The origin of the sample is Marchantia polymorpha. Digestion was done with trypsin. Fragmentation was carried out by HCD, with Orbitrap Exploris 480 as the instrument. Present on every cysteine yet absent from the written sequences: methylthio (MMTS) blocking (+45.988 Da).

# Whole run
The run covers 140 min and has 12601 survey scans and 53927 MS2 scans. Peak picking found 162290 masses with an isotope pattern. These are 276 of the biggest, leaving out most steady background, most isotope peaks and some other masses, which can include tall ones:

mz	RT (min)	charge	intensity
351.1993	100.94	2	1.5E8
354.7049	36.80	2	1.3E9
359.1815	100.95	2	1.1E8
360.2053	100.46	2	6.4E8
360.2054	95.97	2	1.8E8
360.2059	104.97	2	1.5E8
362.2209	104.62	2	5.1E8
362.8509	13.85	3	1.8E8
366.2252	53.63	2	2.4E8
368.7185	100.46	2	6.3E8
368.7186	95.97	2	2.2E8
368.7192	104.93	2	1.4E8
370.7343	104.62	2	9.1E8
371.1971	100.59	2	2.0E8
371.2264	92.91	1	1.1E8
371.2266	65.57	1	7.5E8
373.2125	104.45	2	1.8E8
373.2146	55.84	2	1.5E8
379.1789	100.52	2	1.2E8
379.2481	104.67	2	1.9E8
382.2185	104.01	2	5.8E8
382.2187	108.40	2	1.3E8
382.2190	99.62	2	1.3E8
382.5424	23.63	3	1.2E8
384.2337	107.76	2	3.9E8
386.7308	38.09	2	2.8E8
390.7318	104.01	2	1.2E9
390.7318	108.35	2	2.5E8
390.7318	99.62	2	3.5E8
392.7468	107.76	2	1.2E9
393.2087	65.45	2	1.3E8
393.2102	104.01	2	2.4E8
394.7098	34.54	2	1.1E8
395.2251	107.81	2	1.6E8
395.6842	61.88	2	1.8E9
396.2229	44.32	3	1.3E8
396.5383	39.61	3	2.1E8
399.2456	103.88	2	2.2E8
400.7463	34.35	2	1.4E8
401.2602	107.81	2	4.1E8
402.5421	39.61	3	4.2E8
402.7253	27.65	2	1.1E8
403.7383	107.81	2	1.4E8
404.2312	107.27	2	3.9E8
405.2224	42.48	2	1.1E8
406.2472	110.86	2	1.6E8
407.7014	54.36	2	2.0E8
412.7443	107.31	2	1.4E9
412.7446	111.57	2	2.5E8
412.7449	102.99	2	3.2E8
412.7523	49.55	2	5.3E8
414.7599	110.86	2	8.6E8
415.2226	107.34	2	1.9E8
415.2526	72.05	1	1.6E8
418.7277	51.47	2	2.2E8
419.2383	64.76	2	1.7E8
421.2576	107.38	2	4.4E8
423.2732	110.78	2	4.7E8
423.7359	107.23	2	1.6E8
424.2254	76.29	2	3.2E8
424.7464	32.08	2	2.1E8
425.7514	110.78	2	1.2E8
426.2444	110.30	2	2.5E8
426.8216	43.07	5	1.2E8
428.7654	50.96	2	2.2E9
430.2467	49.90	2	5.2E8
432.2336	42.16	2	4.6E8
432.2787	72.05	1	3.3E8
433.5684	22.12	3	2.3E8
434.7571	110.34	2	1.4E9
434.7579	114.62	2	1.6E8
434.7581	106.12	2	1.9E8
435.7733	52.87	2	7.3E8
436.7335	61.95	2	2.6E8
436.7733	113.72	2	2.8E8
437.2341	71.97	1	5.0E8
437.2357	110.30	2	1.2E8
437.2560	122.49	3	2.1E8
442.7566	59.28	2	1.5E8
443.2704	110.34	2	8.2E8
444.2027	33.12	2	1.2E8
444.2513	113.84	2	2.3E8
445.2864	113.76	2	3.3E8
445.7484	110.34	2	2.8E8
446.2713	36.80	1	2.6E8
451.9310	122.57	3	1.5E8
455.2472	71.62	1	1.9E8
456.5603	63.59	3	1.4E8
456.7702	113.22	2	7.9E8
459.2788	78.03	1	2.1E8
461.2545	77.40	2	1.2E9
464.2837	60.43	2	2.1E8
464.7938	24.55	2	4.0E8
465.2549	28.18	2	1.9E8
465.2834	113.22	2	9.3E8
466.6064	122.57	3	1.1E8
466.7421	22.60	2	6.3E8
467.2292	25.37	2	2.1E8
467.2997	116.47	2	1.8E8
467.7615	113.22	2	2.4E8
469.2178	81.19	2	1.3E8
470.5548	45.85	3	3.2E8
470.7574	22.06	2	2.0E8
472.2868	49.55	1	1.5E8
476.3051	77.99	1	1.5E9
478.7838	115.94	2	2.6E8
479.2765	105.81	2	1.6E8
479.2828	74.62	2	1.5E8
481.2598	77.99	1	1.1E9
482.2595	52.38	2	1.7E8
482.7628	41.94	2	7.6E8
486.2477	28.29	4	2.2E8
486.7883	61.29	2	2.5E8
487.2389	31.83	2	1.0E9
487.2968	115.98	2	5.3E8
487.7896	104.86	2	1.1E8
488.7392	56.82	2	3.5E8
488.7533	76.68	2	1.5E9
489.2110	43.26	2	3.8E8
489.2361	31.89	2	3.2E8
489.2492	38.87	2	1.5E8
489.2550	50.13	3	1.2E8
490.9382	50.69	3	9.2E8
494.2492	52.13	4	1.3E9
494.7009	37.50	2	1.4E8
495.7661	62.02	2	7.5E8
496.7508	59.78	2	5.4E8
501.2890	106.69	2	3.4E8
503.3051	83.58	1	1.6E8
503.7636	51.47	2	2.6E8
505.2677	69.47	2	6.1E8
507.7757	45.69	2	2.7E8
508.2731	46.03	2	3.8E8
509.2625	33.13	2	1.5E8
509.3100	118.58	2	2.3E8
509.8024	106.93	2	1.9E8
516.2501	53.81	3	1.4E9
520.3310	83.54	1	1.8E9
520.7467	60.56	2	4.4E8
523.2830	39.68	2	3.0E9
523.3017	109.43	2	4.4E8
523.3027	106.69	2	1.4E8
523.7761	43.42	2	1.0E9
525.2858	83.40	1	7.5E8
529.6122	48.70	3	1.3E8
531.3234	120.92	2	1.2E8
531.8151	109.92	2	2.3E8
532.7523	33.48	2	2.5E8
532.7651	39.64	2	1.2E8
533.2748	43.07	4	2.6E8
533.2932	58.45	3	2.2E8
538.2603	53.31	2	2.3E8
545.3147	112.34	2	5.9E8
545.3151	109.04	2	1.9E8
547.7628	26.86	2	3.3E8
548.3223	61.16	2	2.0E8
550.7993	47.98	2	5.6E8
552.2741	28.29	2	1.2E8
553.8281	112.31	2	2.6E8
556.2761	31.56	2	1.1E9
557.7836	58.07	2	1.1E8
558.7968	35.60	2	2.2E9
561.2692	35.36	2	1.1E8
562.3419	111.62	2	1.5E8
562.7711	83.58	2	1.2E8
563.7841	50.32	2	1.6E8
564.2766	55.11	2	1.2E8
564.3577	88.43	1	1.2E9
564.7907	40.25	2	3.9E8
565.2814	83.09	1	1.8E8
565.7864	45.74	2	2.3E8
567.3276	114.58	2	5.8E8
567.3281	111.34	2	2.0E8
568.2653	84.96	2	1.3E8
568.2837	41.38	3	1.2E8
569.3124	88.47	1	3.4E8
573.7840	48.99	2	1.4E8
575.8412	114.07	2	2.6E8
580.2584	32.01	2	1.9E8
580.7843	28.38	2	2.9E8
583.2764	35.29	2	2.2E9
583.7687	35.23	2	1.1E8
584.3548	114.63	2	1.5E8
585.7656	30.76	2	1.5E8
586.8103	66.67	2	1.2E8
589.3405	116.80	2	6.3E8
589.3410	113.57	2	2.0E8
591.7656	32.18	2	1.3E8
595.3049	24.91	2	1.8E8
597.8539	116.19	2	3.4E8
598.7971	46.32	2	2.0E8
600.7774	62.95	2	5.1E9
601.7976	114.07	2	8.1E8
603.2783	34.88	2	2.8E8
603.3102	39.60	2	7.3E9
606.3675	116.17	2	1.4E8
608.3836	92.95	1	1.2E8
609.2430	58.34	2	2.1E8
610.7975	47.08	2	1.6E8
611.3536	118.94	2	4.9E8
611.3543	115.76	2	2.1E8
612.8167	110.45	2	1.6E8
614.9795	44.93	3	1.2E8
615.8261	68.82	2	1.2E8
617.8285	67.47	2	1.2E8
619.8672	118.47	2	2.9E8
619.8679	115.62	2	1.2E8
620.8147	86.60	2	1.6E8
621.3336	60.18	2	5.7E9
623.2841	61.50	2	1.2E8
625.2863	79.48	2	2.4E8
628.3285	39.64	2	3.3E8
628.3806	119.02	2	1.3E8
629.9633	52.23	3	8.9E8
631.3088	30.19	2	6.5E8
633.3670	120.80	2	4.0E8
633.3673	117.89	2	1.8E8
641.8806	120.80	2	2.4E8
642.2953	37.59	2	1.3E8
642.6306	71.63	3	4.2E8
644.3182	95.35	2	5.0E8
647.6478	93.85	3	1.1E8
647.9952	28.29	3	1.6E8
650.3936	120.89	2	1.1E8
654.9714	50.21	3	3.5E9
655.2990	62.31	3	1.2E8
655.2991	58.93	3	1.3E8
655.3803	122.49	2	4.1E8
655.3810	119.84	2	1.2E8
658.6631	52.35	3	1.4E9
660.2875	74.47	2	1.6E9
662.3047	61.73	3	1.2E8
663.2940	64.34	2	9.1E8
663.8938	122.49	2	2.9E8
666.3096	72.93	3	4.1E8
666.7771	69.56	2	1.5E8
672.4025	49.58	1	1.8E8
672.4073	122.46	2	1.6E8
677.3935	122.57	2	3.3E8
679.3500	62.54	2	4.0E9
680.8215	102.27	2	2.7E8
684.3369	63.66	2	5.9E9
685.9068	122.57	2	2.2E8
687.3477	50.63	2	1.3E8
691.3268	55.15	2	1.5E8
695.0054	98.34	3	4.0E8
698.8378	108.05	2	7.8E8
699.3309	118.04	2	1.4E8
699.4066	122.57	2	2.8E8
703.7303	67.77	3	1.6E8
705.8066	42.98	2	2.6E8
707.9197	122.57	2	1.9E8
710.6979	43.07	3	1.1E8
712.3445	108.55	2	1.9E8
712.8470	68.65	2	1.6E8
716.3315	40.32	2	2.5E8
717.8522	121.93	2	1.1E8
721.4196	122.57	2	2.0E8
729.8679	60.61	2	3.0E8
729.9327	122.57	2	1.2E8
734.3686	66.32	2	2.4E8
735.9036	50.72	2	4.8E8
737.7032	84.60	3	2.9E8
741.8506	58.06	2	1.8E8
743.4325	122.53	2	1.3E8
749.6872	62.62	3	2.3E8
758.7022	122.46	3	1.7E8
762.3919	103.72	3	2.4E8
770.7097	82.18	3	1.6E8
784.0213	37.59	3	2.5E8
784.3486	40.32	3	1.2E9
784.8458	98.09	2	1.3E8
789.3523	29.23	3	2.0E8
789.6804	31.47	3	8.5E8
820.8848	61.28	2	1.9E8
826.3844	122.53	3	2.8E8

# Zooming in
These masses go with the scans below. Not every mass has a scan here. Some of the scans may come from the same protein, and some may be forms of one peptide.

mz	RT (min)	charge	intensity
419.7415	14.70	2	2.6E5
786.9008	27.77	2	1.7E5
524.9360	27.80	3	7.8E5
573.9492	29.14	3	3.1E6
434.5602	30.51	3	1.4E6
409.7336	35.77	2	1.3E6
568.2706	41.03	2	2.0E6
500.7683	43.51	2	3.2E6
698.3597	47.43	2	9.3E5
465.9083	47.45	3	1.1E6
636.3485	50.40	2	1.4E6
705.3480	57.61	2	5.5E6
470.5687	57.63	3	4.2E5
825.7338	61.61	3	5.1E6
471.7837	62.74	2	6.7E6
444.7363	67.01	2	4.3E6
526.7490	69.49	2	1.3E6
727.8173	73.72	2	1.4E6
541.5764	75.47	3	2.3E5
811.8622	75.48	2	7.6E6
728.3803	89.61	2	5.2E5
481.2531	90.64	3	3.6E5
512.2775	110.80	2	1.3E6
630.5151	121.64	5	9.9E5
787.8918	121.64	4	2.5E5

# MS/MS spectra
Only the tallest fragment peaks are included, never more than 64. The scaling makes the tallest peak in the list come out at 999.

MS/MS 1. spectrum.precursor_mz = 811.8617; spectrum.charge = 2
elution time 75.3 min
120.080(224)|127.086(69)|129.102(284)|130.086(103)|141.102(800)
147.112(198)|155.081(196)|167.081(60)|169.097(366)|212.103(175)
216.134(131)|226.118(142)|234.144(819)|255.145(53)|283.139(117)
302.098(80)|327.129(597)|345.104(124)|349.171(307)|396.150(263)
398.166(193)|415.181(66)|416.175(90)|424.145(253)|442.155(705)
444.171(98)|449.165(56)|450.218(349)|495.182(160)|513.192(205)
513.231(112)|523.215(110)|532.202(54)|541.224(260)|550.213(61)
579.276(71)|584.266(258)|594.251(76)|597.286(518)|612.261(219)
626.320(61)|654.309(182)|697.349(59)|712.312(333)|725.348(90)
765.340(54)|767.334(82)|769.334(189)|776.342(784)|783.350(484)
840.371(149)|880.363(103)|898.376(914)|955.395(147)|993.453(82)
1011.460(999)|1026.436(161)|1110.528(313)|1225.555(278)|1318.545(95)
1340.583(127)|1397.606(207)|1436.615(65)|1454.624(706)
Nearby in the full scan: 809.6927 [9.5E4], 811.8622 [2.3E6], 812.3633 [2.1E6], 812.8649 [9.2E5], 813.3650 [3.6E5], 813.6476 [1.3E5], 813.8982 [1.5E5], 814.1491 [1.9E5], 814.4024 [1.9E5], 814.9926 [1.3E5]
Shortlist: {"APGGDDVIDADFTDSK": "99%"}
Annotated peaks: y9 1011.460, y8 898.376, y2 234.144, a2 141.102, y15^2 776.342, y14 1454.624, PGGDD internal 442.155, PGGD internal 327.129, y5 597.286, y7 783.350, b2 169.097, y4 450.218, y6 712.312, y10 1110.528, y3 349.171, y1-H2O 129.102, y11 1225.555, PGGDDV internal 541.224, a7 584.266, imm F 120.080, b7 612.261, y13 1397.606, b6 513.192, y1 147.112, PG internal 155.081, b5 398.166, PGG internal 212.103, b11 1026.436, b6-H2O 495.182, b9 840.371, b3 226.118, y2-H2O 216.134, y12 1340.583, GGDD internal 345.104, b4 283.139, y1-NH3 130.086, y8-H2O 880.363, b8 725.348, y15-H2O^2 767.334, y9-H2O 993.453, DAD internal 302.098, b7-H2O 594.251, y5-H2O 579.276, PG-CO internal 127.086, IDAD internal 415.181, y14-H2O 1436.615, a8 697.349, DADF internal 449.165, y7-H2O 765.340, a4 255.145

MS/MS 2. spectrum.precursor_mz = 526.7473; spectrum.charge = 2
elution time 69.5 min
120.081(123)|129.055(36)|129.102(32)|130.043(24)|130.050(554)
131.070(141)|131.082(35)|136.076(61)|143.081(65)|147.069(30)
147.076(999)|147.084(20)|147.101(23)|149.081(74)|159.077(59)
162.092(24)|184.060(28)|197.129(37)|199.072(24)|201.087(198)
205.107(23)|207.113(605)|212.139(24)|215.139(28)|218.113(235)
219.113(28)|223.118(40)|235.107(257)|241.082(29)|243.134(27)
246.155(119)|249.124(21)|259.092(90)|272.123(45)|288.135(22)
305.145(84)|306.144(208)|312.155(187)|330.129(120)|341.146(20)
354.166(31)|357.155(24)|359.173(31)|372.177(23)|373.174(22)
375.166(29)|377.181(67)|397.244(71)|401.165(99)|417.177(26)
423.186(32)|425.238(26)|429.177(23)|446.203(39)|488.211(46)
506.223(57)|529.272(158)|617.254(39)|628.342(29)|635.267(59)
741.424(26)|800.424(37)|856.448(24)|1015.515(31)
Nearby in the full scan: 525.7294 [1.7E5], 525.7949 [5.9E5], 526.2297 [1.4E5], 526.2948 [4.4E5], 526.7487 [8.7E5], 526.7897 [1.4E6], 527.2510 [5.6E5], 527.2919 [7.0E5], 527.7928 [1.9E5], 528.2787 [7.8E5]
Shortlist: {"SFAAEEISAQ": "99%"}
Annotated peaks: y1 147.076, a2 207.113, y1-NH3 130.050, b2 235.107, y2 218.113, b3 306.144, y2-NH3 201.087, imm F 120.081, AEE internal 330.129, AAEE internal 401.165, EE internal 259.092, y3 305.145, b4 377.181, AA internal 143.081, SA internal 159.077, b6 635.267, b5 506.223, b5-H2O 488.211, AAE internal 272.123, b6-H2O 617.254, SA-CO internal 131.082, b4-H2O 359.173, EEI-H2O internal 354.166, EE-H2O internal 241.082, EI-CO internal 215.139, FA internal 219.113, EI internal 243.134, EEI internal 372.177, b3-H2O 288.135

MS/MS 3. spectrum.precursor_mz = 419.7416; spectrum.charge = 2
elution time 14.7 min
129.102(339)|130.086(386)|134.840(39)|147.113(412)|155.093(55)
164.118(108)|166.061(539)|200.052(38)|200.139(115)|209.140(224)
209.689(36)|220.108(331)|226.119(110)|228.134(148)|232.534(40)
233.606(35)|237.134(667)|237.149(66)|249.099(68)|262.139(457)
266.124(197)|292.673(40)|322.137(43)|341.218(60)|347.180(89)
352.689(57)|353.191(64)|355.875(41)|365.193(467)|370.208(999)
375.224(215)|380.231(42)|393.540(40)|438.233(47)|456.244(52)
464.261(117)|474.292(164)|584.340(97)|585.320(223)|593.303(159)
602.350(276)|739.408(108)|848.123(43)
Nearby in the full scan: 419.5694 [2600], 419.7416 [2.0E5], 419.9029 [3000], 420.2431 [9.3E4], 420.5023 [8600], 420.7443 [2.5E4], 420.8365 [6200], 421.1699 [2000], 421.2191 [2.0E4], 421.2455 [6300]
Shortlist: {"VHQVIDK": "99%"}
Annotated peaks: y6^2 370.208, b2 237.134, b3 365.193, y2 262.139, y1 147.113, y1-NH3 130.086, y1-H2O 129.102, y5 602.350, a2 209.140, y5-NH3 585.320, y3 375.224, HQ internal 266.124, y4 474.292, QV internal 228.134, b4 464.261, QV-CO internal 200.139, y6 739.408, y5-H2O 584.340, b3-H2O 347.180, QVI internal 341.218, QVID internal 456.244, y5-H2O^2 292.673

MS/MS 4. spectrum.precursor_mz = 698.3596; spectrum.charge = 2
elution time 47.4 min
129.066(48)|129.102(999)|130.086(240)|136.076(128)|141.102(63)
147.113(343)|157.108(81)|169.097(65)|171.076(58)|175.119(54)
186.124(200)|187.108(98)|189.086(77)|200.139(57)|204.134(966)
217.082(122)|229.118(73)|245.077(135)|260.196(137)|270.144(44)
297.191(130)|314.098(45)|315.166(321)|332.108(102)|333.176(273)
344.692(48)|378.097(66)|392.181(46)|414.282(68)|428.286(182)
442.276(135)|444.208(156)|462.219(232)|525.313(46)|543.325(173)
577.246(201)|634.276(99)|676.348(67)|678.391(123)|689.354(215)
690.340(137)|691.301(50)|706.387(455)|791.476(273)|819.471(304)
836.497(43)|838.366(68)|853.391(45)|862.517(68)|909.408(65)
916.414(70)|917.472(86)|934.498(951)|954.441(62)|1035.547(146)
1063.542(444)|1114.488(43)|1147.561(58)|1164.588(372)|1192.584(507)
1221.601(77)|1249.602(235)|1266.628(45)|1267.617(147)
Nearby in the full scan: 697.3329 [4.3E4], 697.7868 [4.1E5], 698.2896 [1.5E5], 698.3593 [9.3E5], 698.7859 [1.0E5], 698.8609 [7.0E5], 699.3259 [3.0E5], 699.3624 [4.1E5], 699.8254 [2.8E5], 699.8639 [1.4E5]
Shortlist: {"RTAITYIDEEGK": "99%"}
Annotated peaks: y1-H2O 129.102, y2 204.134, b8 934.498, b10 1192.584, b6 706.387, b9 1063.542, a10 1164.588, y1 147.113, y3-H2O 315.166, b7 819.471, y3 333.176, a7 791.476, y1-NH3 130.086, b11 1249.602, y4 462.219, prec-H2O^2 689.354, y5 577.246, y2-H2O 186.124, b5 543.325, y4-H2O 444.208, a9 1035.547, DE internal 245.077, b4 442.276, imm Y 136.076, a6 678.391, DE-CO internal 217.082, y2-NH3 187.108, b8-NH3 917.472, y11-H2O 1221.601, ID internal 229.118, a4 414.282, y8 954.441, b6-H2O^2 344.692, b5-H2O 525.313, YID internal 392.181, y7 853.391

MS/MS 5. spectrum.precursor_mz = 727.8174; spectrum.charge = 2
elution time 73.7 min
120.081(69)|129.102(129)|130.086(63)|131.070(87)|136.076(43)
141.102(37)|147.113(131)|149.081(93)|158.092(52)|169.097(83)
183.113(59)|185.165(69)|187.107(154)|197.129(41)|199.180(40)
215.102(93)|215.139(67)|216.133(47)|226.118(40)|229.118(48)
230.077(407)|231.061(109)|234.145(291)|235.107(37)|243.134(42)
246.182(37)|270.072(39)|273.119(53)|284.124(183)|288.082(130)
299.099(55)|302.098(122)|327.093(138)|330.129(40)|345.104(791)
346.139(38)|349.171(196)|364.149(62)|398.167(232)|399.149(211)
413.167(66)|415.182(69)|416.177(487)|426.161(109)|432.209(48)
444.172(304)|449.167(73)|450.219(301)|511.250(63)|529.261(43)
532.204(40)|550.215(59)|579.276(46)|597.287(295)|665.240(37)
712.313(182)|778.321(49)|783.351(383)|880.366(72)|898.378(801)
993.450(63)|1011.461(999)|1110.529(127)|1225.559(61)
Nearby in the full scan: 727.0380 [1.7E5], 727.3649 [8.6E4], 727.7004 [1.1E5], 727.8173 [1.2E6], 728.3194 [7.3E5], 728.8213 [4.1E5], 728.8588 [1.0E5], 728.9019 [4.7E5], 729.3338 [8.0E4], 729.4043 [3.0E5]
Compared with scan 1, the neutral mass is about 168.09 Da lighter. The peaks in common include scan 1's y4, y5, y6, y7, y8, y9, y10 and y11. Moved by the same mass: scan 1's b5 to 230.077 (b3 here), b6 to 345.104 (b4 here), b7 to 444.172 (b5 here).
Shortlist: {"GGDDVIDADFTDSK": "99%"}
Annotated peaks: y9 1011.461, y8 898.378, b4 345.104, a5 416.177, b3 230.077, y7 783.351, b5 444.172, y4 450.219, y5 597.287, y2 234.145, y3 349.171, y6 712.313, DV-CO internal 187.107, b4-H2O 327.093, y1 147.113, GDD internal 288.082, y1-H2O 129.102, y10 1110.529, DAD internal 302.098, DD internal 231.061, b5-H2O 426.161, DV internal 215.102, DADF internal 449.167, y8-H2O 880.366, IDAD internal 415.182, imm F 120.081, y1-NH3 130.086, y9-H2O 993.450, DFT internal 364.149, y11 1225.559, ID internal 229.118, y4-H2O 432.209, y2-H2O 216.133, y5-H2O 579.276, DDV internal 330.129, DFT-H2O internal 346.139

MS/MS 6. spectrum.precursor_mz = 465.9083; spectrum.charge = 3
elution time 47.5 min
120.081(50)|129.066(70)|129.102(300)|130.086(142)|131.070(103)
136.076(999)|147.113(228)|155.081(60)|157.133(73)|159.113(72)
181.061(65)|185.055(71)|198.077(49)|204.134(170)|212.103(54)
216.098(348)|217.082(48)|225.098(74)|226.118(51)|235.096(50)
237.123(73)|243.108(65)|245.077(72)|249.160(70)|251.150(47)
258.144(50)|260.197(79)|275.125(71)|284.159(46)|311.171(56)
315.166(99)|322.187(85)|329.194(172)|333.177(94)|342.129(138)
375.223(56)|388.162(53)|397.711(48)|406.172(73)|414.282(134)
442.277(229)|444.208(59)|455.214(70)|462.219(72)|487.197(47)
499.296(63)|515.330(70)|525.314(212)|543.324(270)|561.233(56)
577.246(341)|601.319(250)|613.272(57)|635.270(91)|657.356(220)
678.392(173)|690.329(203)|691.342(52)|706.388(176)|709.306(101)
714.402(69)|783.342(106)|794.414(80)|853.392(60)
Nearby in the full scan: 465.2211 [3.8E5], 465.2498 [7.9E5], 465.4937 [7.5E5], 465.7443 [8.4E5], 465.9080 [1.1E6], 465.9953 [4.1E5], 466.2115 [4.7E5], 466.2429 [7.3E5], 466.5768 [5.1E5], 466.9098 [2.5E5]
The same neutral mass as scan 4, in a different charge state and at about the same time. Recurring here: scan 4's b5, b6, y1, y2, y3, y4, y5 and y7.
Shortlist: {"RTAITYIDEEGK": "99%"}
Annotated peaks: imm Y 136.076, y5 577.246, y1-H2O 129.102, b5 543.324, b4 442.277, y1 147.113, b5-H2O 525.314, y6 690.329, b6 706.388, a6 678.392, b3 329.194, y2 204.134, y1-NH3 130.086, a4 414.282, y3-H2O 315.166, y3 333.177, DE internal 245.077, y4 462.219, a5 515.330, y7 853.392, y4-H2O 444.208, DE-CO internal 217.082

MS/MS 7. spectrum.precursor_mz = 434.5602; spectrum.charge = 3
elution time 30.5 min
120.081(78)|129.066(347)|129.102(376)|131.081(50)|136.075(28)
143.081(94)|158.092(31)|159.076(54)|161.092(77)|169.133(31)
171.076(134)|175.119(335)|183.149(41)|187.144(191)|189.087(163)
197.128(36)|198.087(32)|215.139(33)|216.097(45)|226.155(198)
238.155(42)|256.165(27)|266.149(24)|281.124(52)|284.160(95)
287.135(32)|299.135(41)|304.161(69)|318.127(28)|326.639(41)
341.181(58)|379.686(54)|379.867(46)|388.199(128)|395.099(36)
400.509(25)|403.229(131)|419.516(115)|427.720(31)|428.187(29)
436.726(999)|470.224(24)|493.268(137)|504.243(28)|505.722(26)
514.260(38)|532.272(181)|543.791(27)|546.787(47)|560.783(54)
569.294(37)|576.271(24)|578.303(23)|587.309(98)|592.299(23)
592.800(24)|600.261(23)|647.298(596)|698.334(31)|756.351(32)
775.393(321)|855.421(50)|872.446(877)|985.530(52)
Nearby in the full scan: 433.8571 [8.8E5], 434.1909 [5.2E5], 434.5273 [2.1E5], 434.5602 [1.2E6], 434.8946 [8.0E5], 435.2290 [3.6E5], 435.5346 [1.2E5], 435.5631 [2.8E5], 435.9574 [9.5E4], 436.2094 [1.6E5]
Shortlist: {"GASTLPKDEVER": "99%"}
Annotated peaks: y7^2 436.726, y7 872.446, y5 647.298, b2 129.066, y1 175.119, y6 775.393, PK internal 226.155, TL-CO internal 187.144, y4 532.272, ST internal 189.087, y8^2 493.268, ST-H2O internal 171.076, y3 403.229, y6^2 388.199, y10^2 587.309, ST-CO internal 161.092, y2 304.161, PKD internal 341.181, AS internal 159.076, y6-NH3^2 379.686, y8 985.530, y7-NH3 855.421, AS-CO internal 131.081, b3 216.097, b4-H2O 299.135, y4-H2O 514.260, PKDEV internal 569.294, TL-H2O internal 197.128, TL internal 215.139, y2-NH3 287.135, b3-H2O 198.087, PKDEVE internal 698.334, y1-NH3 158.092, y7-H2O^2 427.720, y9^2 543.791, PKDE internal 470.224, y10-H2O^2 578.303

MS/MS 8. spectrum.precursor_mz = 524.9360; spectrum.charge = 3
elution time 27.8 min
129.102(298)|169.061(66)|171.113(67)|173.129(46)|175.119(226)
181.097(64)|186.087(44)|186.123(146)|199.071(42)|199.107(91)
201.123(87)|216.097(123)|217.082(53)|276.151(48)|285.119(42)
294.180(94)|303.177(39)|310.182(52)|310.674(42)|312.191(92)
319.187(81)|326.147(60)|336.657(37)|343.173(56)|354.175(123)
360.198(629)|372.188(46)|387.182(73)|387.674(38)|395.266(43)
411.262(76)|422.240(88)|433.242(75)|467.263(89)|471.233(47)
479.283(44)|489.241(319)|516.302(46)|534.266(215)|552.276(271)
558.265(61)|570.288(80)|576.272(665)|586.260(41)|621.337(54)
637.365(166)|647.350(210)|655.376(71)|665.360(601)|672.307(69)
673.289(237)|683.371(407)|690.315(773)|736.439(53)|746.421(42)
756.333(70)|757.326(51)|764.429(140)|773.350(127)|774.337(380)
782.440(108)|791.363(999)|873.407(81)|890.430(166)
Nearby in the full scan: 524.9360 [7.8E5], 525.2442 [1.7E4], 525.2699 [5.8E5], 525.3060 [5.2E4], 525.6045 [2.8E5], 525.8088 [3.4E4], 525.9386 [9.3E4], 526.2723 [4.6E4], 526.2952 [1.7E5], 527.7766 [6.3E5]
Shortlist: {"EGGKPTIVTNSEGQR": "99%"}
Annotated peaks: y7 791.363, y6 690.315, y5 576.272, y3 360.198, y12^2 665.360, b7 683.371, y7-NH3 774.337, y4 489.241, b6-H2O 552.276, y6-NH3 673.289, y1 175.119, b11-NH3^2 534.266, y8 890.430, GK internal 186.123, b8-H2O 764.429, y7-H2O 773.350, a3 216.097, b4-H2O 354.175, b8 782.440, PTI-H2O internal 294.180, PTI internal 312.191, PT internal 199.107, VT internal 201.123, y8-NH3 873.407, b6 570.288, PTIV internal 411.262, b9-H2O^2 433.242, y7-H2O^2 387.182, a7 655.376, y6-H2O 672.307, PT-CO internal 171.113, b2-H2O 169.061, PT-H2O internal 181.097, y5-H2O 558.265, y3-NH3 343.173, SE internal 217.082, y4-H2O 471.233, b4 372.188, VT-CO internal 173.129, GQ internal 186.087, SE-H2O internal 199.071, y2 303.177, y7-NH3^2 387.674, y6-H2O^2 336.657

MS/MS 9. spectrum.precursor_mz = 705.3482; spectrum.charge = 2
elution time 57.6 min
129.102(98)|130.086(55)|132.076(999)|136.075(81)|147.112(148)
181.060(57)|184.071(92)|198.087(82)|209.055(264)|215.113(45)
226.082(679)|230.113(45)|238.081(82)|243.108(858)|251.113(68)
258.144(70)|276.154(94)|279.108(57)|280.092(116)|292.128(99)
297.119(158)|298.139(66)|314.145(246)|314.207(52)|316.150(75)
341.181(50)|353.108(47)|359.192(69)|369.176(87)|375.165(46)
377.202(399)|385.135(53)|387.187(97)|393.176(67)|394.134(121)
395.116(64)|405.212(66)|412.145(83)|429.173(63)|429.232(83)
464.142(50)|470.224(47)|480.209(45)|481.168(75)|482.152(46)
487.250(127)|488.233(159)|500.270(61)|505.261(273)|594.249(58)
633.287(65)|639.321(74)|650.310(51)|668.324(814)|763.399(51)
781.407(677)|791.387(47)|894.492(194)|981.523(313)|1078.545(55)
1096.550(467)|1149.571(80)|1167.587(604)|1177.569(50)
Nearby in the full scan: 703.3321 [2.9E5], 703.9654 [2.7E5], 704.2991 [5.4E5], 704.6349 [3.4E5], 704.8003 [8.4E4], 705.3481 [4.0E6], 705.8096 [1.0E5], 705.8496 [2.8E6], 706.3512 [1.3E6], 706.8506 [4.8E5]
Shortlist: {"NQADSIIYQTEK": "99%"}
Annotated peaks: b2 243.108, y5 668.324, b2-NH3 226.082, y6 781.407, y10 1167.587, y9 1096.550, y3 377.202, y8 981.523, y4 505.261, b3 314.145, y7 894.492, y4-NH3 488.233, b3-NH3 297.119, y1 147.112, y4-H2O 487.250, YQ internal 292.128, y1-H2O 129.102, ADSI internal 387.187, y2 276.154, b4-NH3 412.145, DSII internal 429.232, imm Y 136.075, y10-H2O 1149.571, DSI internal 316.150, y11-H2O^2 639.321, y2-H2O 258.144, y3-H2O 359.192, YQT internal 393.176, DSI-H2O internal 298.139, IYQ internal 405.212, b4 429.173, y9-H2O 1078.545, y1-NH3 130.086, SII internal 314.207, y5-H2O 650.310, y6-H2O 763.399, YQT-H2O internal 375.165, QT internal 230.113, a2 215.113

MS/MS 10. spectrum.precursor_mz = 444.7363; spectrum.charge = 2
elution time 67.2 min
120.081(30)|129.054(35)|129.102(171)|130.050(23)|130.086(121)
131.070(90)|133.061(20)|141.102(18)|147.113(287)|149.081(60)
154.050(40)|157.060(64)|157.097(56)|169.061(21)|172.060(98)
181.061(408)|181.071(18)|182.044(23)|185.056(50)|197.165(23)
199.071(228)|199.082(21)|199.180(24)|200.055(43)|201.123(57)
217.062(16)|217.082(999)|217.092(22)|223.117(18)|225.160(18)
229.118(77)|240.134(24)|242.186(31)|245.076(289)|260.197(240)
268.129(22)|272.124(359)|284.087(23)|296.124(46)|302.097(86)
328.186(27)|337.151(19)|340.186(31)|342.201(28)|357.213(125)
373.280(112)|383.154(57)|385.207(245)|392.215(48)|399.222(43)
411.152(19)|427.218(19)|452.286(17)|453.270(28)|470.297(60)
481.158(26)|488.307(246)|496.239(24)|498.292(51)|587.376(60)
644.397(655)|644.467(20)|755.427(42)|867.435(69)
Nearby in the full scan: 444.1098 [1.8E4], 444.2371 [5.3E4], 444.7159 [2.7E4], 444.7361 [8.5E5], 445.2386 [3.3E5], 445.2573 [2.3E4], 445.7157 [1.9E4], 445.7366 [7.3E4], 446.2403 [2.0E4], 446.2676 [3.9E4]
Shortlist: {"DEGVDLLK": "99%"}
Annotated peaks: a2 217.082, y6 644.397, GVD internal 272.124, b2 245.076, y1 147.113, y4 488.307, GVDL internal 385.207, y2 260.197, y1-H2O 129.102, y1-NH3 130.086, y3 373.280, b3 302.097, DL internal 229.118, y5 587.376, y4-H2O 470.297, b4-H2O 383.154, DL-CO internal 201.123, GV internal 157.097, y7-H2O 755.427, y2-H2O 242.186, DLL internal 342.201, VDL internal 328.186, b3-H2O 284.087

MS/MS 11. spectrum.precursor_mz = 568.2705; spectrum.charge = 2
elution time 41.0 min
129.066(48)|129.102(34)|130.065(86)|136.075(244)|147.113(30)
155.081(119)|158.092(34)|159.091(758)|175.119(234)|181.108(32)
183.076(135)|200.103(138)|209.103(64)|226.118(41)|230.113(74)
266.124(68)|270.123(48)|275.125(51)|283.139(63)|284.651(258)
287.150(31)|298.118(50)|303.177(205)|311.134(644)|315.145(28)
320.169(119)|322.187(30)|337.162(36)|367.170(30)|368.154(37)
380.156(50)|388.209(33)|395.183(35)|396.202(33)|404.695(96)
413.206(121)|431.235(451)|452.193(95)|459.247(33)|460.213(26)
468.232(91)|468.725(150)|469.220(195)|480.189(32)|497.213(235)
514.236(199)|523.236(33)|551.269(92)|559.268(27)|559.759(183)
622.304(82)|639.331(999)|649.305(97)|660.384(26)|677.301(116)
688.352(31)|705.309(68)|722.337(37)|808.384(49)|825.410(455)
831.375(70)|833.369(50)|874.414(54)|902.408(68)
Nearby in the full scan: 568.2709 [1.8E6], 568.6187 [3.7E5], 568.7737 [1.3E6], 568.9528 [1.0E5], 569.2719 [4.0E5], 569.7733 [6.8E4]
Shortlist: {"(pyro)-QAQWAHQQR": "99%"}
Annotated peaks: y5 639.331, imm W 159.091, b3 311.134, y6 825.410, y3 431.235, y4^2 284.651, b4 497.213, y1 175.119, y2 303.177, a4 469.220, prec-NH3^2 559.759, y7-NH3^2 468.725, AQ internal 200.103, b2 183.076, y6^2 413.206, a2 155.081, y5^2 320.169, y6-NH3^2 404.695, y4-NH3 551.269, y5-NH3 622.304, HQ internal 266.124, b6 705.309, AH internal 209.103, a3 283.139, b7 833.369, y6-NH3 808.384, AHQ internal 337.162, WAH internal 395.183, y1-NH3 158.092, QWAH internal 523.236, b4-NH3 480.189, AH-CO internal 181.108, QW-CO internal 287.150, QW internal 315.145, prec-H2O^2 559.268

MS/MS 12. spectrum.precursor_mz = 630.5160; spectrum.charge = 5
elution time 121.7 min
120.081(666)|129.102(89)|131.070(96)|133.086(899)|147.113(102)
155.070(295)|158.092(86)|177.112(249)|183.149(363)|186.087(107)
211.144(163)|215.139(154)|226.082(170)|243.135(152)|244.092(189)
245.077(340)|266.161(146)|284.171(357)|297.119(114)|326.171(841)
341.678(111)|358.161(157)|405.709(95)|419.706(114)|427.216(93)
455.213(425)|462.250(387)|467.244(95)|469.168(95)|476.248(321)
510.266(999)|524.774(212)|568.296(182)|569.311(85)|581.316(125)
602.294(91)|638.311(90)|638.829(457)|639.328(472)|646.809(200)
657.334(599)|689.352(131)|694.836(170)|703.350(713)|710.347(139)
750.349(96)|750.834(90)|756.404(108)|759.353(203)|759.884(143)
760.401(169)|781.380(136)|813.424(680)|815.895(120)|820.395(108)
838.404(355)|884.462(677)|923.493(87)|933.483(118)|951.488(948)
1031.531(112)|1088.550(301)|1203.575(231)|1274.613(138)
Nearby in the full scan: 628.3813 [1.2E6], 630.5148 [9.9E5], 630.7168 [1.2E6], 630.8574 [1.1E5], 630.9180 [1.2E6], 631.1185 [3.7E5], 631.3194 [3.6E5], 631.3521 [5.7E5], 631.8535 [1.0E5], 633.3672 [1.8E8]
Shortlist: {"HKDESIAGLPIDELIENADGFAGVFPEHK": "99%"}
Annotated peaks: y4 510.266, b9 951.488, PID internal 326.171, b13^2 703.350, y7 813.424, y8 884.462, imm F 120.081, y5 657.334, y5-H2O 639.328, b12^2 638.829, PIDE internal 455.213, LP-CO internal 183.149, y2 284.171, b8 838.404, DE internal 245.077, b9^2 476.248, y10 1088.550, y11 1203.575, b10^2 524.774, y14^2 759.353, EN internal 244.092, PIDEL internal 568.296, y13^2 694.836, EN-H2O internal 226.082, LP internal 211.144, IDE internal 358.161, EL-CO internal 215.139, EL internal 243.135, b2 266.161, b6 710.347, y12 1274.613, b7 781.380, b11^2 581.316, y15^2 815.895, b9-H2O 933.483, b8^2 419.706, y9 1031.531, b8-H2O 820.395, y6 756.404, NA internal 186.087, y1 147.113, y14-H2O^2 750.349, b9-H2O^2 467.244, y11^2 602.294, y14-NH3^2 750.834, y1-H2O 129.102, a9 923.493, NA-CO internal 158.092

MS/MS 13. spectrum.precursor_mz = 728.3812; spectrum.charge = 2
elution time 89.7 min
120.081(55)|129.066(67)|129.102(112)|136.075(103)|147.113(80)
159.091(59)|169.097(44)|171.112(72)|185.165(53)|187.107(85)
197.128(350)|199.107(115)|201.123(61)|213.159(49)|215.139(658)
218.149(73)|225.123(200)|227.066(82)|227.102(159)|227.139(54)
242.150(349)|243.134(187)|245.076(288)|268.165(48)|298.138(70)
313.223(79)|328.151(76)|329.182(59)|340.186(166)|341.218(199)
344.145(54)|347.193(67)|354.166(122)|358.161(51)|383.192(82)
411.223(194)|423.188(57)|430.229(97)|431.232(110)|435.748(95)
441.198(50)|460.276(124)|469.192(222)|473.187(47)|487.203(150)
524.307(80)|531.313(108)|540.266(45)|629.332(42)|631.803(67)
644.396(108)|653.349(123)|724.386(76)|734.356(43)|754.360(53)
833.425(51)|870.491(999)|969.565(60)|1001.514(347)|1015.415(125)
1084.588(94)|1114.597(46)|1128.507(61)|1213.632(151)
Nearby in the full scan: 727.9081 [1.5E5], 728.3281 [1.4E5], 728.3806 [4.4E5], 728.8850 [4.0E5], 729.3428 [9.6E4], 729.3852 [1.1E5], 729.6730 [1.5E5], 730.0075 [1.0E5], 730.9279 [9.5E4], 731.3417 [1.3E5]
Shortlist: {"EIEDVPELALEAK": "99%"}
Annotated peaks: y8 870.491, a2 215.139, VP internal 197.128, ED internal 245.076, b4-H2O 469.192, b2-H2O 225.123, PELA internal 411.223, b2 243.134, PEL internal 340.186, PE internal 227.102, y11 1213.632, b4 487.203, y4 460.276, PELALE internal 653.349, b3-H2O 354.166, PE-CO internal 199.107, y1-H2O 129.102, y5 531.313, y6 644.396, y8^2 435.748, y10 1084.588, ED-H2O internal 227.066, PELAL internal 524.307, y1 147.113, y2 218.149, y3 347.193, y2-NH3 201.123, y9 969.565, y3-H2O 329.182, EDV internal 344.145, IED internal 358.161, EDVP internal 441.198

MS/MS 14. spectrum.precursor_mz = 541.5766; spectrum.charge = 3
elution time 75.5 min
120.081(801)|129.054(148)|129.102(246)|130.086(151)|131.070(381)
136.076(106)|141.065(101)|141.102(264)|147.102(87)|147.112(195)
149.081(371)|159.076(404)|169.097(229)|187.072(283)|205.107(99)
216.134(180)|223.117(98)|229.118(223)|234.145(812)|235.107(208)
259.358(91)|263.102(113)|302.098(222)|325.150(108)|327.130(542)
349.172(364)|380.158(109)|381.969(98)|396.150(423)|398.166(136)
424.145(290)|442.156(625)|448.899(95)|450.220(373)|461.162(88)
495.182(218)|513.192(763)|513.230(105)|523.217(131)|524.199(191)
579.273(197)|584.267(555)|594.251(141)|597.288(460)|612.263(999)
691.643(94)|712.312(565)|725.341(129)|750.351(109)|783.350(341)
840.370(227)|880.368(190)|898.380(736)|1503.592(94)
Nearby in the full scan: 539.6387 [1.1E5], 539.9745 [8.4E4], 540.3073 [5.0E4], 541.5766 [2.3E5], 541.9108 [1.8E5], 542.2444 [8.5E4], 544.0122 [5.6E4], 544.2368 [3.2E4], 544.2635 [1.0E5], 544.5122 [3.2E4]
The same neutral mass as scan 1, in a different charge state and at about the same time. The peaks in common include scan 1's y1, y2, y3, y4, y5, y6, y7 and y8.
Shortlist: {"APGGDDVIDADFTDSK": "99%"}
Annotated peaks: b7 612.263, y2 234.145, imm F 120.081, b6 513.192, y8 898.380, PGGDD internal 442.156, y6 712.312, a7 584.267, PGGD internal 327.130, y5 597.288, DA-CO internal 159.076, y4 450.220, y3 349.172, y7 783.350, DA internal 187.072, a2 141.102, y1-H2O 129.102, b2 169.097, b9 840.370, ID internal 229.118, DAD internal 302.098, b6-H2O 495.182, DF-CO internal 235.107, y5-H2O 579.273, y1 147.112, y8-H2O 880.368, y2-H2O 216.134, y1-NH3 130.086, b7-H2O 594.251, b5 398.166, b8 725.341, DF internal 263.102, b5-H2O 380.158

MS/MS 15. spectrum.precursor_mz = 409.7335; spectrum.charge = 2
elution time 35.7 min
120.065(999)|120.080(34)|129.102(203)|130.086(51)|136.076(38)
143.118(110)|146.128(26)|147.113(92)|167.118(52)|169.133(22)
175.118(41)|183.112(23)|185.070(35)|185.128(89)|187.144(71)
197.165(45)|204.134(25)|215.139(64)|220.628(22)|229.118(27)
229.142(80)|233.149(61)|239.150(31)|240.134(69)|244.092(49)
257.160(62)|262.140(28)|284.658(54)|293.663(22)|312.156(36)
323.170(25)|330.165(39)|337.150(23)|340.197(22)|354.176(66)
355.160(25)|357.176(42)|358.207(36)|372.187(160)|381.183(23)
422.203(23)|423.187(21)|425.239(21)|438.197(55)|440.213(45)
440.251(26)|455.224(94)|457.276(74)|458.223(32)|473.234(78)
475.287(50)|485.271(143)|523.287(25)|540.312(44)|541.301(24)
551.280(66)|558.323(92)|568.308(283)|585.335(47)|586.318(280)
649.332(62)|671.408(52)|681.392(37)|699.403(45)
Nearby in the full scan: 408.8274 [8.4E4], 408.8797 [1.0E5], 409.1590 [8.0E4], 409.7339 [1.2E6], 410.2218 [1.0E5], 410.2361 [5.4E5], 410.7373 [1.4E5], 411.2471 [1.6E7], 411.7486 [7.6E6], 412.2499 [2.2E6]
Shortlist: {"KQDITIT": "95%"}
Annotated peaks: y1 120.065, b5-H2O 568.308, b5 586.318, b3 372.187, b4 485.271, a5 558.323, a4 457.276, b2-NH3 240.134, b3-H2O 354.176, y2-H2O 215.139, b2 257.160, y2 233.149, b5-H2O^2 284.658, a6 671.408, QD internal 244.092, b6 699.403, QDI internal 357.176, DIT internal 330.165, b6-H2O 681.392, DIT-H2O internal 312.156, QDIT internal 458.223, b2-H2O 239.150, DI internal 229.118, b3-NH3 355.160, b5^2 293.663

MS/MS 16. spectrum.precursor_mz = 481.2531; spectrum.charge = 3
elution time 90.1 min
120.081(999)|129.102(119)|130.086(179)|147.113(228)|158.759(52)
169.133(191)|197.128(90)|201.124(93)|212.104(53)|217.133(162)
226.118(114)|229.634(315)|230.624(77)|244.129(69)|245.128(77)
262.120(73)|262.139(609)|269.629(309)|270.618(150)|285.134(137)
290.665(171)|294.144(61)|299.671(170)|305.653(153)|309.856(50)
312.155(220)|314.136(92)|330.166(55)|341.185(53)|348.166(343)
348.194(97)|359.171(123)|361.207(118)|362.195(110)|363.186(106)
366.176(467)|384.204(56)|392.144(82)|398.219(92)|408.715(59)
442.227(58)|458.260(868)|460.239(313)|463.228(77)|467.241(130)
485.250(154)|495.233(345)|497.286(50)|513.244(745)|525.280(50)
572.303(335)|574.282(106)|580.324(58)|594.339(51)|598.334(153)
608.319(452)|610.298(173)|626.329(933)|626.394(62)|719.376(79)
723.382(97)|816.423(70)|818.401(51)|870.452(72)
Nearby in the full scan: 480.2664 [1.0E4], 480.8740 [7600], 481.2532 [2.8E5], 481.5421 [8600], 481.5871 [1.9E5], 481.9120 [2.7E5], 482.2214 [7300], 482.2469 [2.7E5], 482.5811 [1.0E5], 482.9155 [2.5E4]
Shortlist: {"EVHFLPFNPVDK": "99%"}
Annotated peaks: imm F 120.081, b5 626.329, y4 458.260, b4 513.244, y2 262.139, b3 366.176, b5-H2O 608.319, b4-H2O 495.233, b3-H2O 348.166, y5 572.303, y4^2 229.634, y1 147.113, PVD internal 312.155, PV-CO internal 169.133, y1-NH3 130.086, PF-CO internal 217.133, a4 485.250, a5 598.334, HF internal 285.134, PFN internal 359.171, y1-H2O 129.102, y3 361.207, b6^2 362.195, b6 723.382, a2 201.124, HFL internal 398.219, PV internal 197.128, y6 719.376, PF internal 245.128, FN internal 262.120, b7 870.452, y7 816.423, y2-H2O 244.129, y7^2 408.715, VHF internal 384.204, NP internal 212.104, VHFL internal 497.286

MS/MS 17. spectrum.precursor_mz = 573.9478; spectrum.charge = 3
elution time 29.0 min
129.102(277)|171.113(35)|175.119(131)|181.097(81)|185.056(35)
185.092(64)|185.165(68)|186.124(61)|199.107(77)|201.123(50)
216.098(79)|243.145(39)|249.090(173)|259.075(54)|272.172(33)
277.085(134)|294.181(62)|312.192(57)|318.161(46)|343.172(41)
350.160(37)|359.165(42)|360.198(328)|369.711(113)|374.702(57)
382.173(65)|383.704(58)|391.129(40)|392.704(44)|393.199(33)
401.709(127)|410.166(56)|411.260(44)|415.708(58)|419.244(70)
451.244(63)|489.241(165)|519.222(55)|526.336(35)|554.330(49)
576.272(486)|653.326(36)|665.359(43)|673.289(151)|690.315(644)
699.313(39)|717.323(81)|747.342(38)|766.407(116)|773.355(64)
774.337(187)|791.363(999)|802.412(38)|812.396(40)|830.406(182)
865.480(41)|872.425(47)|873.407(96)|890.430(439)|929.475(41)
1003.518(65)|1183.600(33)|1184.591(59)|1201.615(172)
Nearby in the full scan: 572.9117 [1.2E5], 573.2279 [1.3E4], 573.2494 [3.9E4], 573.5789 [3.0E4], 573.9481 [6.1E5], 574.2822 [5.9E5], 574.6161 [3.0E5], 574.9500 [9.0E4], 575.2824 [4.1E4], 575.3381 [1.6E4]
Against scan 8, this peptide measures about 147.04 Da heavier. Shared peaks include scan 8's y1, y3, y4, y5, y6, y7, y8 and y12^2. Shifted by that mass: scan 8's b4 to 519.222 (b5 here), b6 to 717.323 (b7 here), b7 to 830.406 (b8 here), b8 to 929.475 (b9 here).
Shortlist: {"M(ox)EGGKPTIVTNSEGQR": "99%"}
Annotated peaks: y7 791.363, y6 690.315, y5 576.272, y8 890.430, y3 360.198, y7-NH3 774.337, b8 830.406, a2 249.090, y11 1201.615, y4 489.241, y6-NH3 673.289, b2 277.085, y1 175.119, b8-CH4SO 766.407, y8-NH3 873.407, PT-H2O internal 181.097, b7 717.323, TN internal 216.098, PT internal 199.107, y9 1003.518, PTI-H2O internal 294.181, GK internal 186.124, y11-NH3 1184.591, b8^2 415.708, PTI internal 312.192, b5 519.222, b2-H2O 259.075, VT internal 201.123, y8-H2O 872.425, PTIV internal 411.260, y12^2 665.359, b7^2 359.165, y3-NH3 343.172, b9 929.475, b9-CH4SO 865.480, b8-H2O 812.396, b4 391.129, b7-H2O 699.313, GGK internal 243.145, a8 802.412, b7-H2O^2 350.160, b7-CH4SO 653.326, PT-CO internal 171.113, y11-H2O 1183.600

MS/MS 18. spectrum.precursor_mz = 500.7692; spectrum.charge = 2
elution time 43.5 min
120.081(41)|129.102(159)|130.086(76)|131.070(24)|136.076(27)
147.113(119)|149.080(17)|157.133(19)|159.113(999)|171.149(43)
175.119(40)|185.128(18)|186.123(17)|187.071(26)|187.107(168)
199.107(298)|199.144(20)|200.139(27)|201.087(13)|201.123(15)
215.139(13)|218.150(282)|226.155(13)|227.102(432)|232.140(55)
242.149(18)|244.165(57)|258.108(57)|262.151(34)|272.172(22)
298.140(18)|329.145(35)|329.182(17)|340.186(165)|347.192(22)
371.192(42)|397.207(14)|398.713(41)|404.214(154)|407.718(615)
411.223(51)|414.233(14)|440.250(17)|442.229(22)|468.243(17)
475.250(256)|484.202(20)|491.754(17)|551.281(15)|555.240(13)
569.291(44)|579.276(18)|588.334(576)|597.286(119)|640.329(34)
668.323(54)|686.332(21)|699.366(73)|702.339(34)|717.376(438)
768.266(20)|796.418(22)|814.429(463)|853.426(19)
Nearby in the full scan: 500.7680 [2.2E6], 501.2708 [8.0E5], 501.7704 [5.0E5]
Shortlist: {"SVPELAGEAK": "99%"}
Annotated peaks: a2 159.113, y8^2 407.718, y6 588.334, y8 814.429, y7 717.376, PE internal 227.102, PE-CO internal 199.107, y2 218.150, y5 475.250, b2 187.107, PEL internal 340.186, y1-H2O 129.102, y4 404.214, y1 147.113, PELAGE internal 597.286, y1-NH3 130.086, y7-H2O 699.366, AGE internal 258.108, PELA internal 411.223, ELAG internal 371.192, y8-H2O^2 398.713, AGEA internal 329.145, y2-H2O 200.139, GE internal 187.071, y3 347.192, y8-H2O 796.418, LA-CO internal 157.133, LAG internal 242.149, LA internal 185.128, y3-H2O 329.182, PELAG internal 468.243, y2-NH3 201.123, EA internal 201.087

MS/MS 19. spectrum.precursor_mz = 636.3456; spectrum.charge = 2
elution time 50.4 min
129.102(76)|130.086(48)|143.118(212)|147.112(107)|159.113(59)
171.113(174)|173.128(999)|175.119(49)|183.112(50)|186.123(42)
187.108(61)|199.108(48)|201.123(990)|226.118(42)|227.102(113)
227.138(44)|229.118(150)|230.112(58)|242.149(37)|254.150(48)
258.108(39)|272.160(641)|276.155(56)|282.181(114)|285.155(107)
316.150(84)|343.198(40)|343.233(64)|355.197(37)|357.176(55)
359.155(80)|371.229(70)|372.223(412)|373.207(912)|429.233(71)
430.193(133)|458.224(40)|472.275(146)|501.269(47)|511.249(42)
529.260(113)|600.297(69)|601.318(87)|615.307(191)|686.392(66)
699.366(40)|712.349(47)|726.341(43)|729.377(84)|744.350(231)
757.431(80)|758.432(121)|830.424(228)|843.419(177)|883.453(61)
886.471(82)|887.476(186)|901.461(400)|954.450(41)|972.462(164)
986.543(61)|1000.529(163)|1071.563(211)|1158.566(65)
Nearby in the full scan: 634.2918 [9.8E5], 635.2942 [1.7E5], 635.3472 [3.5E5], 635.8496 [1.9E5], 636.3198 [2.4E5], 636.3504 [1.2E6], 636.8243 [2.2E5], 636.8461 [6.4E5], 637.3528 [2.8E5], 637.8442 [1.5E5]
Shortlist: {"SLAVATQEVPEK": "99%"}
Annotated peaks: a2 173.128, b2 201.123, y3 373.207, b3 272.160, y8 901.461, y7 830.424, AV-CO internal 143.118, y10 1071.563, AV internal 171.113, y9 1000.529, EV internal 229.118, y4 472.275, ATQE internal 430.193, PE internal 227.102, y1 147.112, y5 601.318, y6 729.377, TQE internal 359.155, y1-H2O 129.102, b4 371.229, a4 343.233, y8-H2O 883.453, TQ internal 230.112, y2 276.155, QEV internal 357.176, b2-H2O 183.112, b3-H2O 254.150, PE-CO internal 199.108, y1-NH3 130.086, y6-NH3 712.349, TQEV internal 458.224, AVAT internal 343.198, QE internal 258.108, AVA internal 242.149, y3-H2O 355.197
Apparently also in the isolation window: ISVEVEGGEPGAK, 2+, precursor 636.33. Ions: y4 372.223, b4 429.233, y5 501.269, y7 615.307, y8 744.350, y9 843.419, y10 972.462, y12 1158.566

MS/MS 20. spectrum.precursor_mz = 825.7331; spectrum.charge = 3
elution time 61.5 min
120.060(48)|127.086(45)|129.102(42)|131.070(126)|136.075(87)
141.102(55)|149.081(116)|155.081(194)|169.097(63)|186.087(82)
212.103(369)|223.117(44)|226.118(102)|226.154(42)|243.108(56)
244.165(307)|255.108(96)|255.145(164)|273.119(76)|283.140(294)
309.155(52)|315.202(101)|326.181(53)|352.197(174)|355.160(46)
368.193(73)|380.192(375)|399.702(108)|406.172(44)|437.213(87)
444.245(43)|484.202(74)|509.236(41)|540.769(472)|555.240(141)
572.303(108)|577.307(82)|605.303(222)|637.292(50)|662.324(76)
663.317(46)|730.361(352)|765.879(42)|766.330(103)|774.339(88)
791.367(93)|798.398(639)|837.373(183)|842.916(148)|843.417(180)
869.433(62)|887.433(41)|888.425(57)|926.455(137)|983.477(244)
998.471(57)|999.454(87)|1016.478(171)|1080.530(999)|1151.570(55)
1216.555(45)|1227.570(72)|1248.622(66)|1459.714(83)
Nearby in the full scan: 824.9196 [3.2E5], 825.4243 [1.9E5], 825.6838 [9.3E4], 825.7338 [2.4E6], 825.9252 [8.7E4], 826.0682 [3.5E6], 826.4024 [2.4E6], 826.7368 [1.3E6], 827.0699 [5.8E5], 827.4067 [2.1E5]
Shortlist: {"GQSLYNQPGAPGGPAPGGAPEGAEAPK": "99%"}
Annotated peaks: y12 1080.530, y8 798.398, y12^2 540.769, PGAPG internal 380.192, PGG internal 212.103, y17^2 730.361, y2 244.165, QPG internal 283.140, y11 983.477, PG internal 155.081, y20^2 isotope 843.417, b10 1016.478, y20^2 842.916, PEGAEA internal 555.240, y10 926.455, y8^2 399.702, y6 572.303, QP internal 226.118, y3 315.202, b3-H2O 255.108, b7 791.367, b7-NH3 774.339, PGAPGG internal 437.213, imm Y 136.075, b10-NH3 999.454, y17 1459.714, b2 186.087, b3 273.119, PEGAE internal 484.202, b4-H2O 368.193, b13 1227.570, y14 1248.622, AP internal 169.097, y9 869.433, b10-H2O 998.471, b8 888.425, NQ internal 243.108, AP-CO internal 141.102, y13 1151.570, PGGP internal 309.155, GAPE internal 355.160, PG-CO internal 127.086, YNQ internal 406.172, y4 444.245, y18^2 765.879, y2-H2O 226.154, y1-H2O 129.102, PGGAPE internal 509.236

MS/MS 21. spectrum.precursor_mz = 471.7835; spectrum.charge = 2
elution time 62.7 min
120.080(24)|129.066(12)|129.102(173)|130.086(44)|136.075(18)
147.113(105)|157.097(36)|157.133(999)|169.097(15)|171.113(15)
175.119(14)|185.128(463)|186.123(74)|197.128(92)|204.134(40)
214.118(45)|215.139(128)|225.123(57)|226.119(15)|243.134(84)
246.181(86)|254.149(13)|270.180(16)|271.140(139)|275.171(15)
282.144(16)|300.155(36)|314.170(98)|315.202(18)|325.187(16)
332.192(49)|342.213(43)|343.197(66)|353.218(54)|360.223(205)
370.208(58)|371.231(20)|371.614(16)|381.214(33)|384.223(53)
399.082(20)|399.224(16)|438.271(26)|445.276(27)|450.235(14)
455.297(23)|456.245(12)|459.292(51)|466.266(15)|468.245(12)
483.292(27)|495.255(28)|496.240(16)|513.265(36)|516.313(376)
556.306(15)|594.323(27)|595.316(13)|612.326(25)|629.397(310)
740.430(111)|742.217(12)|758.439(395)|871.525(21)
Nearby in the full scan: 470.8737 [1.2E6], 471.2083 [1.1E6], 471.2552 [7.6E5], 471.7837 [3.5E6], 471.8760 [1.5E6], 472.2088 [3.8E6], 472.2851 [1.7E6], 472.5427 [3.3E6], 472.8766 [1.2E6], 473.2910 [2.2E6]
Shortlist: {"ALELGVNVK": "99%"}
Annotated peaks: a2 157.133, b2 185.128, y7 758.439, y5 516.313, y6 629.397, y3 360.223, y1-H2O 129.102, GVN internal 271.140, LE-CO internal 215.139, y7-H2O 740.430, y1 147.113, b3 314.170, y2 246.181, LE internal 243.134, VN-CO internal 186.123, y3-NH3 343.197, GVNV internal 370.208, LE-H2O internal 225.123, LGVN internal 384.223, y4 459.292, VN internal 214.118, y1-NH3 130.086, y3-H2O 342.213, GV internal 157.097, ELG internal 300.155, y8 871.525, y6^2 315.202, LGV internal 270.180, ELG-H2O internal 282.144, ELGV internal 399.224, LG internal 171.113, b5-H2O 466.266

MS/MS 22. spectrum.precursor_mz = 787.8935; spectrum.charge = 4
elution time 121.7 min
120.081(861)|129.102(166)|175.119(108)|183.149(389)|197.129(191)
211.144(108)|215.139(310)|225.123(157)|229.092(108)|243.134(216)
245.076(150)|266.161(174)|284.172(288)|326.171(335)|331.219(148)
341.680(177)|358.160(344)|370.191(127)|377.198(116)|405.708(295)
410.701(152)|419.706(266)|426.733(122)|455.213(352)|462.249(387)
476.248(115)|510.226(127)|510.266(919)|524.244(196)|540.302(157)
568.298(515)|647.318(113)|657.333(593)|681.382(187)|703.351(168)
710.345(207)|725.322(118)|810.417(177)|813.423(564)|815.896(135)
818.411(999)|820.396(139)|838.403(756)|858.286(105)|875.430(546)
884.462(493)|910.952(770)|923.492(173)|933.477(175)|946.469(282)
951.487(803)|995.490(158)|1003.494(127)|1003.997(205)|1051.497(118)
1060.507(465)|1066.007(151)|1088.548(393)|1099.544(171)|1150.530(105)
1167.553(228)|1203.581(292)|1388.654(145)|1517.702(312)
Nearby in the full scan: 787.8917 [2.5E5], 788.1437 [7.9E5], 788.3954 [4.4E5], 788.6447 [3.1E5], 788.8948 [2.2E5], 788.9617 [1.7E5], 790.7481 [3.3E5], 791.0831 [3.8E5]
Same neutral mass as scan 12, in a different charge state and at about the same time. The peaks in common include scan 12's y2, y4, y5, y7, y8, y10, y11 and y15^2.
Shortlist: {"HKDESIAGLPIDELIENADGFAGVFPEHK": "99%"}
Annotated peaks: y4 510.266, imm F 120.081, b9 951.487, b8 838.403, y5 657.333, y7 813.423, PIDEL internal 568.298, y8 884.462, y10 1088.548, LP-CO internal 183.149, PIDE internal 455.213, IDE internal 358.160, PID internal 326.171, y14 1517.702, EL-CO internal 215.139, y11 1203.581, y2 284.172, b8^2 419.706, EL internal 243.134, b6 710.345, PIDELI internal 681.382, b9-H2O 933.477, b2 266.161, a9 923.492, y20^2 1099.544, b13^2 703.351, y1-H2O 129.102, EL-H2O internal 225.123, b8-H2O^2 410.701, DE internal 245.076, y13 1388.654, b8-H2O 820.396, y15^2 815.896, y6-NH3^2 370.191, b4 510.226, b9^2 476.248, LP internal 211.144

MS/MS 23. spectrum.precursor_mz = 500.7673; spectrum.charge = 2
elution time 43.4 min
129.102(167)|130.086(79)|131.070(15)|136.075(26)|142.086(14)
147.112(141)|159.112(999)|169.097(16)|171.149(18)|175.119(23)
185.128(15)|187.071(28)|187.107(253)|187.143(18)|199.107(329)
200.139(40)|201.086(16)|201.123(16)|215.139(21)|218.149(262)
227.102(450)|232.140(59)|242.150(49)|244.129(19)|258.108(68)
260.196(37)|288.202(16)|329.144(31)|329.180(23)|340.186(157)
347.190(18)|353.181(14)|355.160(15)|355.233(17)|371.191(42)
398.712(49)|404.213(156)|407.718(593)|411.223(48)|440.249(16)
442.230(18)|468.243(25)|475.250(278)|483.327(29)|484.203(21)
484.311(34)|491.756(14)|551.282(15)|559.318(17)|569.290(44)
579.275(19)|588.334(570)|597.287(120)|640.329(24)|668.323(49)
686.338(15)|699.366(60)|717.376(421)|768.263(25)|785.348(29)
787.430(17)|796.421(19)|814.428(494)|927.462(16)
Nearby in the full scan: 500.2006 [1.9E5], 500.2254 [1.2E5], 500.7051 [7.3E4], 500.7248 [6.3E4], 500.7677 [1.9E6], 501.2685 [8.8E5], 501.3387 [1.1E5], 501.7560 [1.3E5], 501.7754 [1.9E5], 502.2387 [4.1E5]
The same precursor as scan 18 and at about the same time. Recurring here: scan 18's y2, y3, y4, y5, y6, y7, y8 and y8^2.
Shortlist: {"SVPELAGEAK": "99%"}
Annotated peaks: a2 159.112, y8^2 407.718, y6 588.334, y8 814.428, PE internal 227.102, y7 717.376, PE-CO internal 199.107, y5 475.250, y2 218.149, b2 187.107, y1-H2O 129.102, PEL internal 340.186, y4 404.213, y1 147.112, PELAGE internal 597.287, y1-NH3 130.086, AGE internal 258.108, y7-H2O 699.366, y8-H2O^2 398.712, LAG internal 242.150, PELA internal 411.223, ELAG internal 371.191, y2-H2O 200.139, AGEA internal 329.144, GE internal 187.071, PELAG internal 468.243, y3-H2O 329.180, y8-H2O 796.421, y3 347.190, EA internal 201.086, b2-H2O 169.097, y2-NH3 201.123, LA internal 185.128

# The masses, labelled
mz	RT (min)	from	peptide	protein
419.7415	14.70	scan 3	VHQVIDK	a variant or close relative of Plasma membrane ATPase (A0AAF6B024)
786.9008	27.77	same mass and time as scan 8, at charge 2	EGGKPTIVTNSEGQR	Uncharacterized protein (A0A176WKT2)
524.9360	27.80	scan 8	EGGKPTIVTNSEGQR	Uncharacterized protein (A0A176WKT2)
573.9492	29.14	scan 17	M(ox)EGGKPTIVTNSEGQR	Uncharacterized protein (A0A176WKT2)
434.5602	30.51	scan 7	GASTLPKDEVER	Uncharacterized protein (A0A176WKT2)
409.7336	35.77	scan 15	KQDITIT	Uncharacterized protein (A0A176WKT2)
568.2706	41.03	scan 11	(pyro)-QAQWAHQQR	a variant or close relative of Plasma membrane ATPase (A0AAF6B024)
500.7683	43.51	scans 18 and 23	SVPELAGEAK	a variant or close relative of Plasma membrane ATPase (A0AAF6B024)
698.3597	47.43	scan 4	RTAITYIDEEGK	a variant or close relative of Plasma membrane ATPase (A0AAF6B024)
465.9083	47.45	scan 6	RTAITYIDEEGK	a variant or close relative of Plasma membrane ATPase (A0AAF6B024)
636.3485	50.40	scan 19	SLAVATQEVPEK	a variant or close relative of Plasma membrane ATPase (A0AAF6B024)
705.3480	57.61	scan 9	NQADSIIYQTEK	Uncharacterized protein (A0A176WKT2)
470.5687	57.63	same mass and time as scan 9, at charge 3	NQADSIIYQTEK	Uncharacterized protein (A0A176WKT2)
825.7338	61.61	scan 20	GQSLYNQPGAPGGPAPGGAPEGAEAPK	Uncharacterized protein (A0A176WKT2)
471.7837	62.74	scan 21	ALELGVNVK	a variant or close relative of Plasma membrane ATPase (A0AAF6B024)
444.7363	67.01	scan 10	DEGVDLLK	Uncharacterized protein (A0A176WKT2)
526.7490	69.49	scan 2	SFAAEEISAQ	Uncharacterized protein (A0A176WKT2)
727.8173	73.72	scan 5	GGDDVIDADFTDSK	Uncharacterized protein (A0A176WKT2)
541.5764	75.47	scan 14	APGGDDVIDADFTDSK	Uncharacterized protein (A0A176WKT2)
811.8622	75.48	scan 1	APGGDDVIDADFTDSK	Uncharacterized protein (A0A176WKT2)
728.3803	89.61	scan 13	EIEDVPELALEAK	a variant or close relative of Plasma membrane ATPase (A0AAF6B024)
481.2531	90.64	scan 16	EVHFLPFNPVDK	a variant or close relative of Plasma membrane ATPase (A0AAF6B024)
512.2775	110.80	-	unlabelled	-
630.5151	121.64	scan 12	HKDESIAGLPIDELIENADGFAGVFPEHK	a variant or close relative of Plasma membrane ATPase (A0AAF6B024)
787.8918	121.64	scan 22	HKDESIAGLPIDELIENADGFAGVFPEHK	a variant or close relative of Plasma membrane ATPase (A0AAF6B024)

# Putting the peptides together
- Scans 1, 2, 5, 7, 8, 9, 10, 14, 15, 17 and 20: 10 peptides of Uncharacterized protein (AXG93_1409s1230, A0A176WKT2). These scans cover residues 94-109, 184-193, 317-324, 566-584, 607-618 and 669-711 of its 711 residues.
- Scans 3, 4, 6, 11, 12, 13, 16, 18, 19, 21, 22 and 23: 9 peptides of Plasma membrane ATPase (Mp_3g12390, A0AAF6B024) or of its close relatives.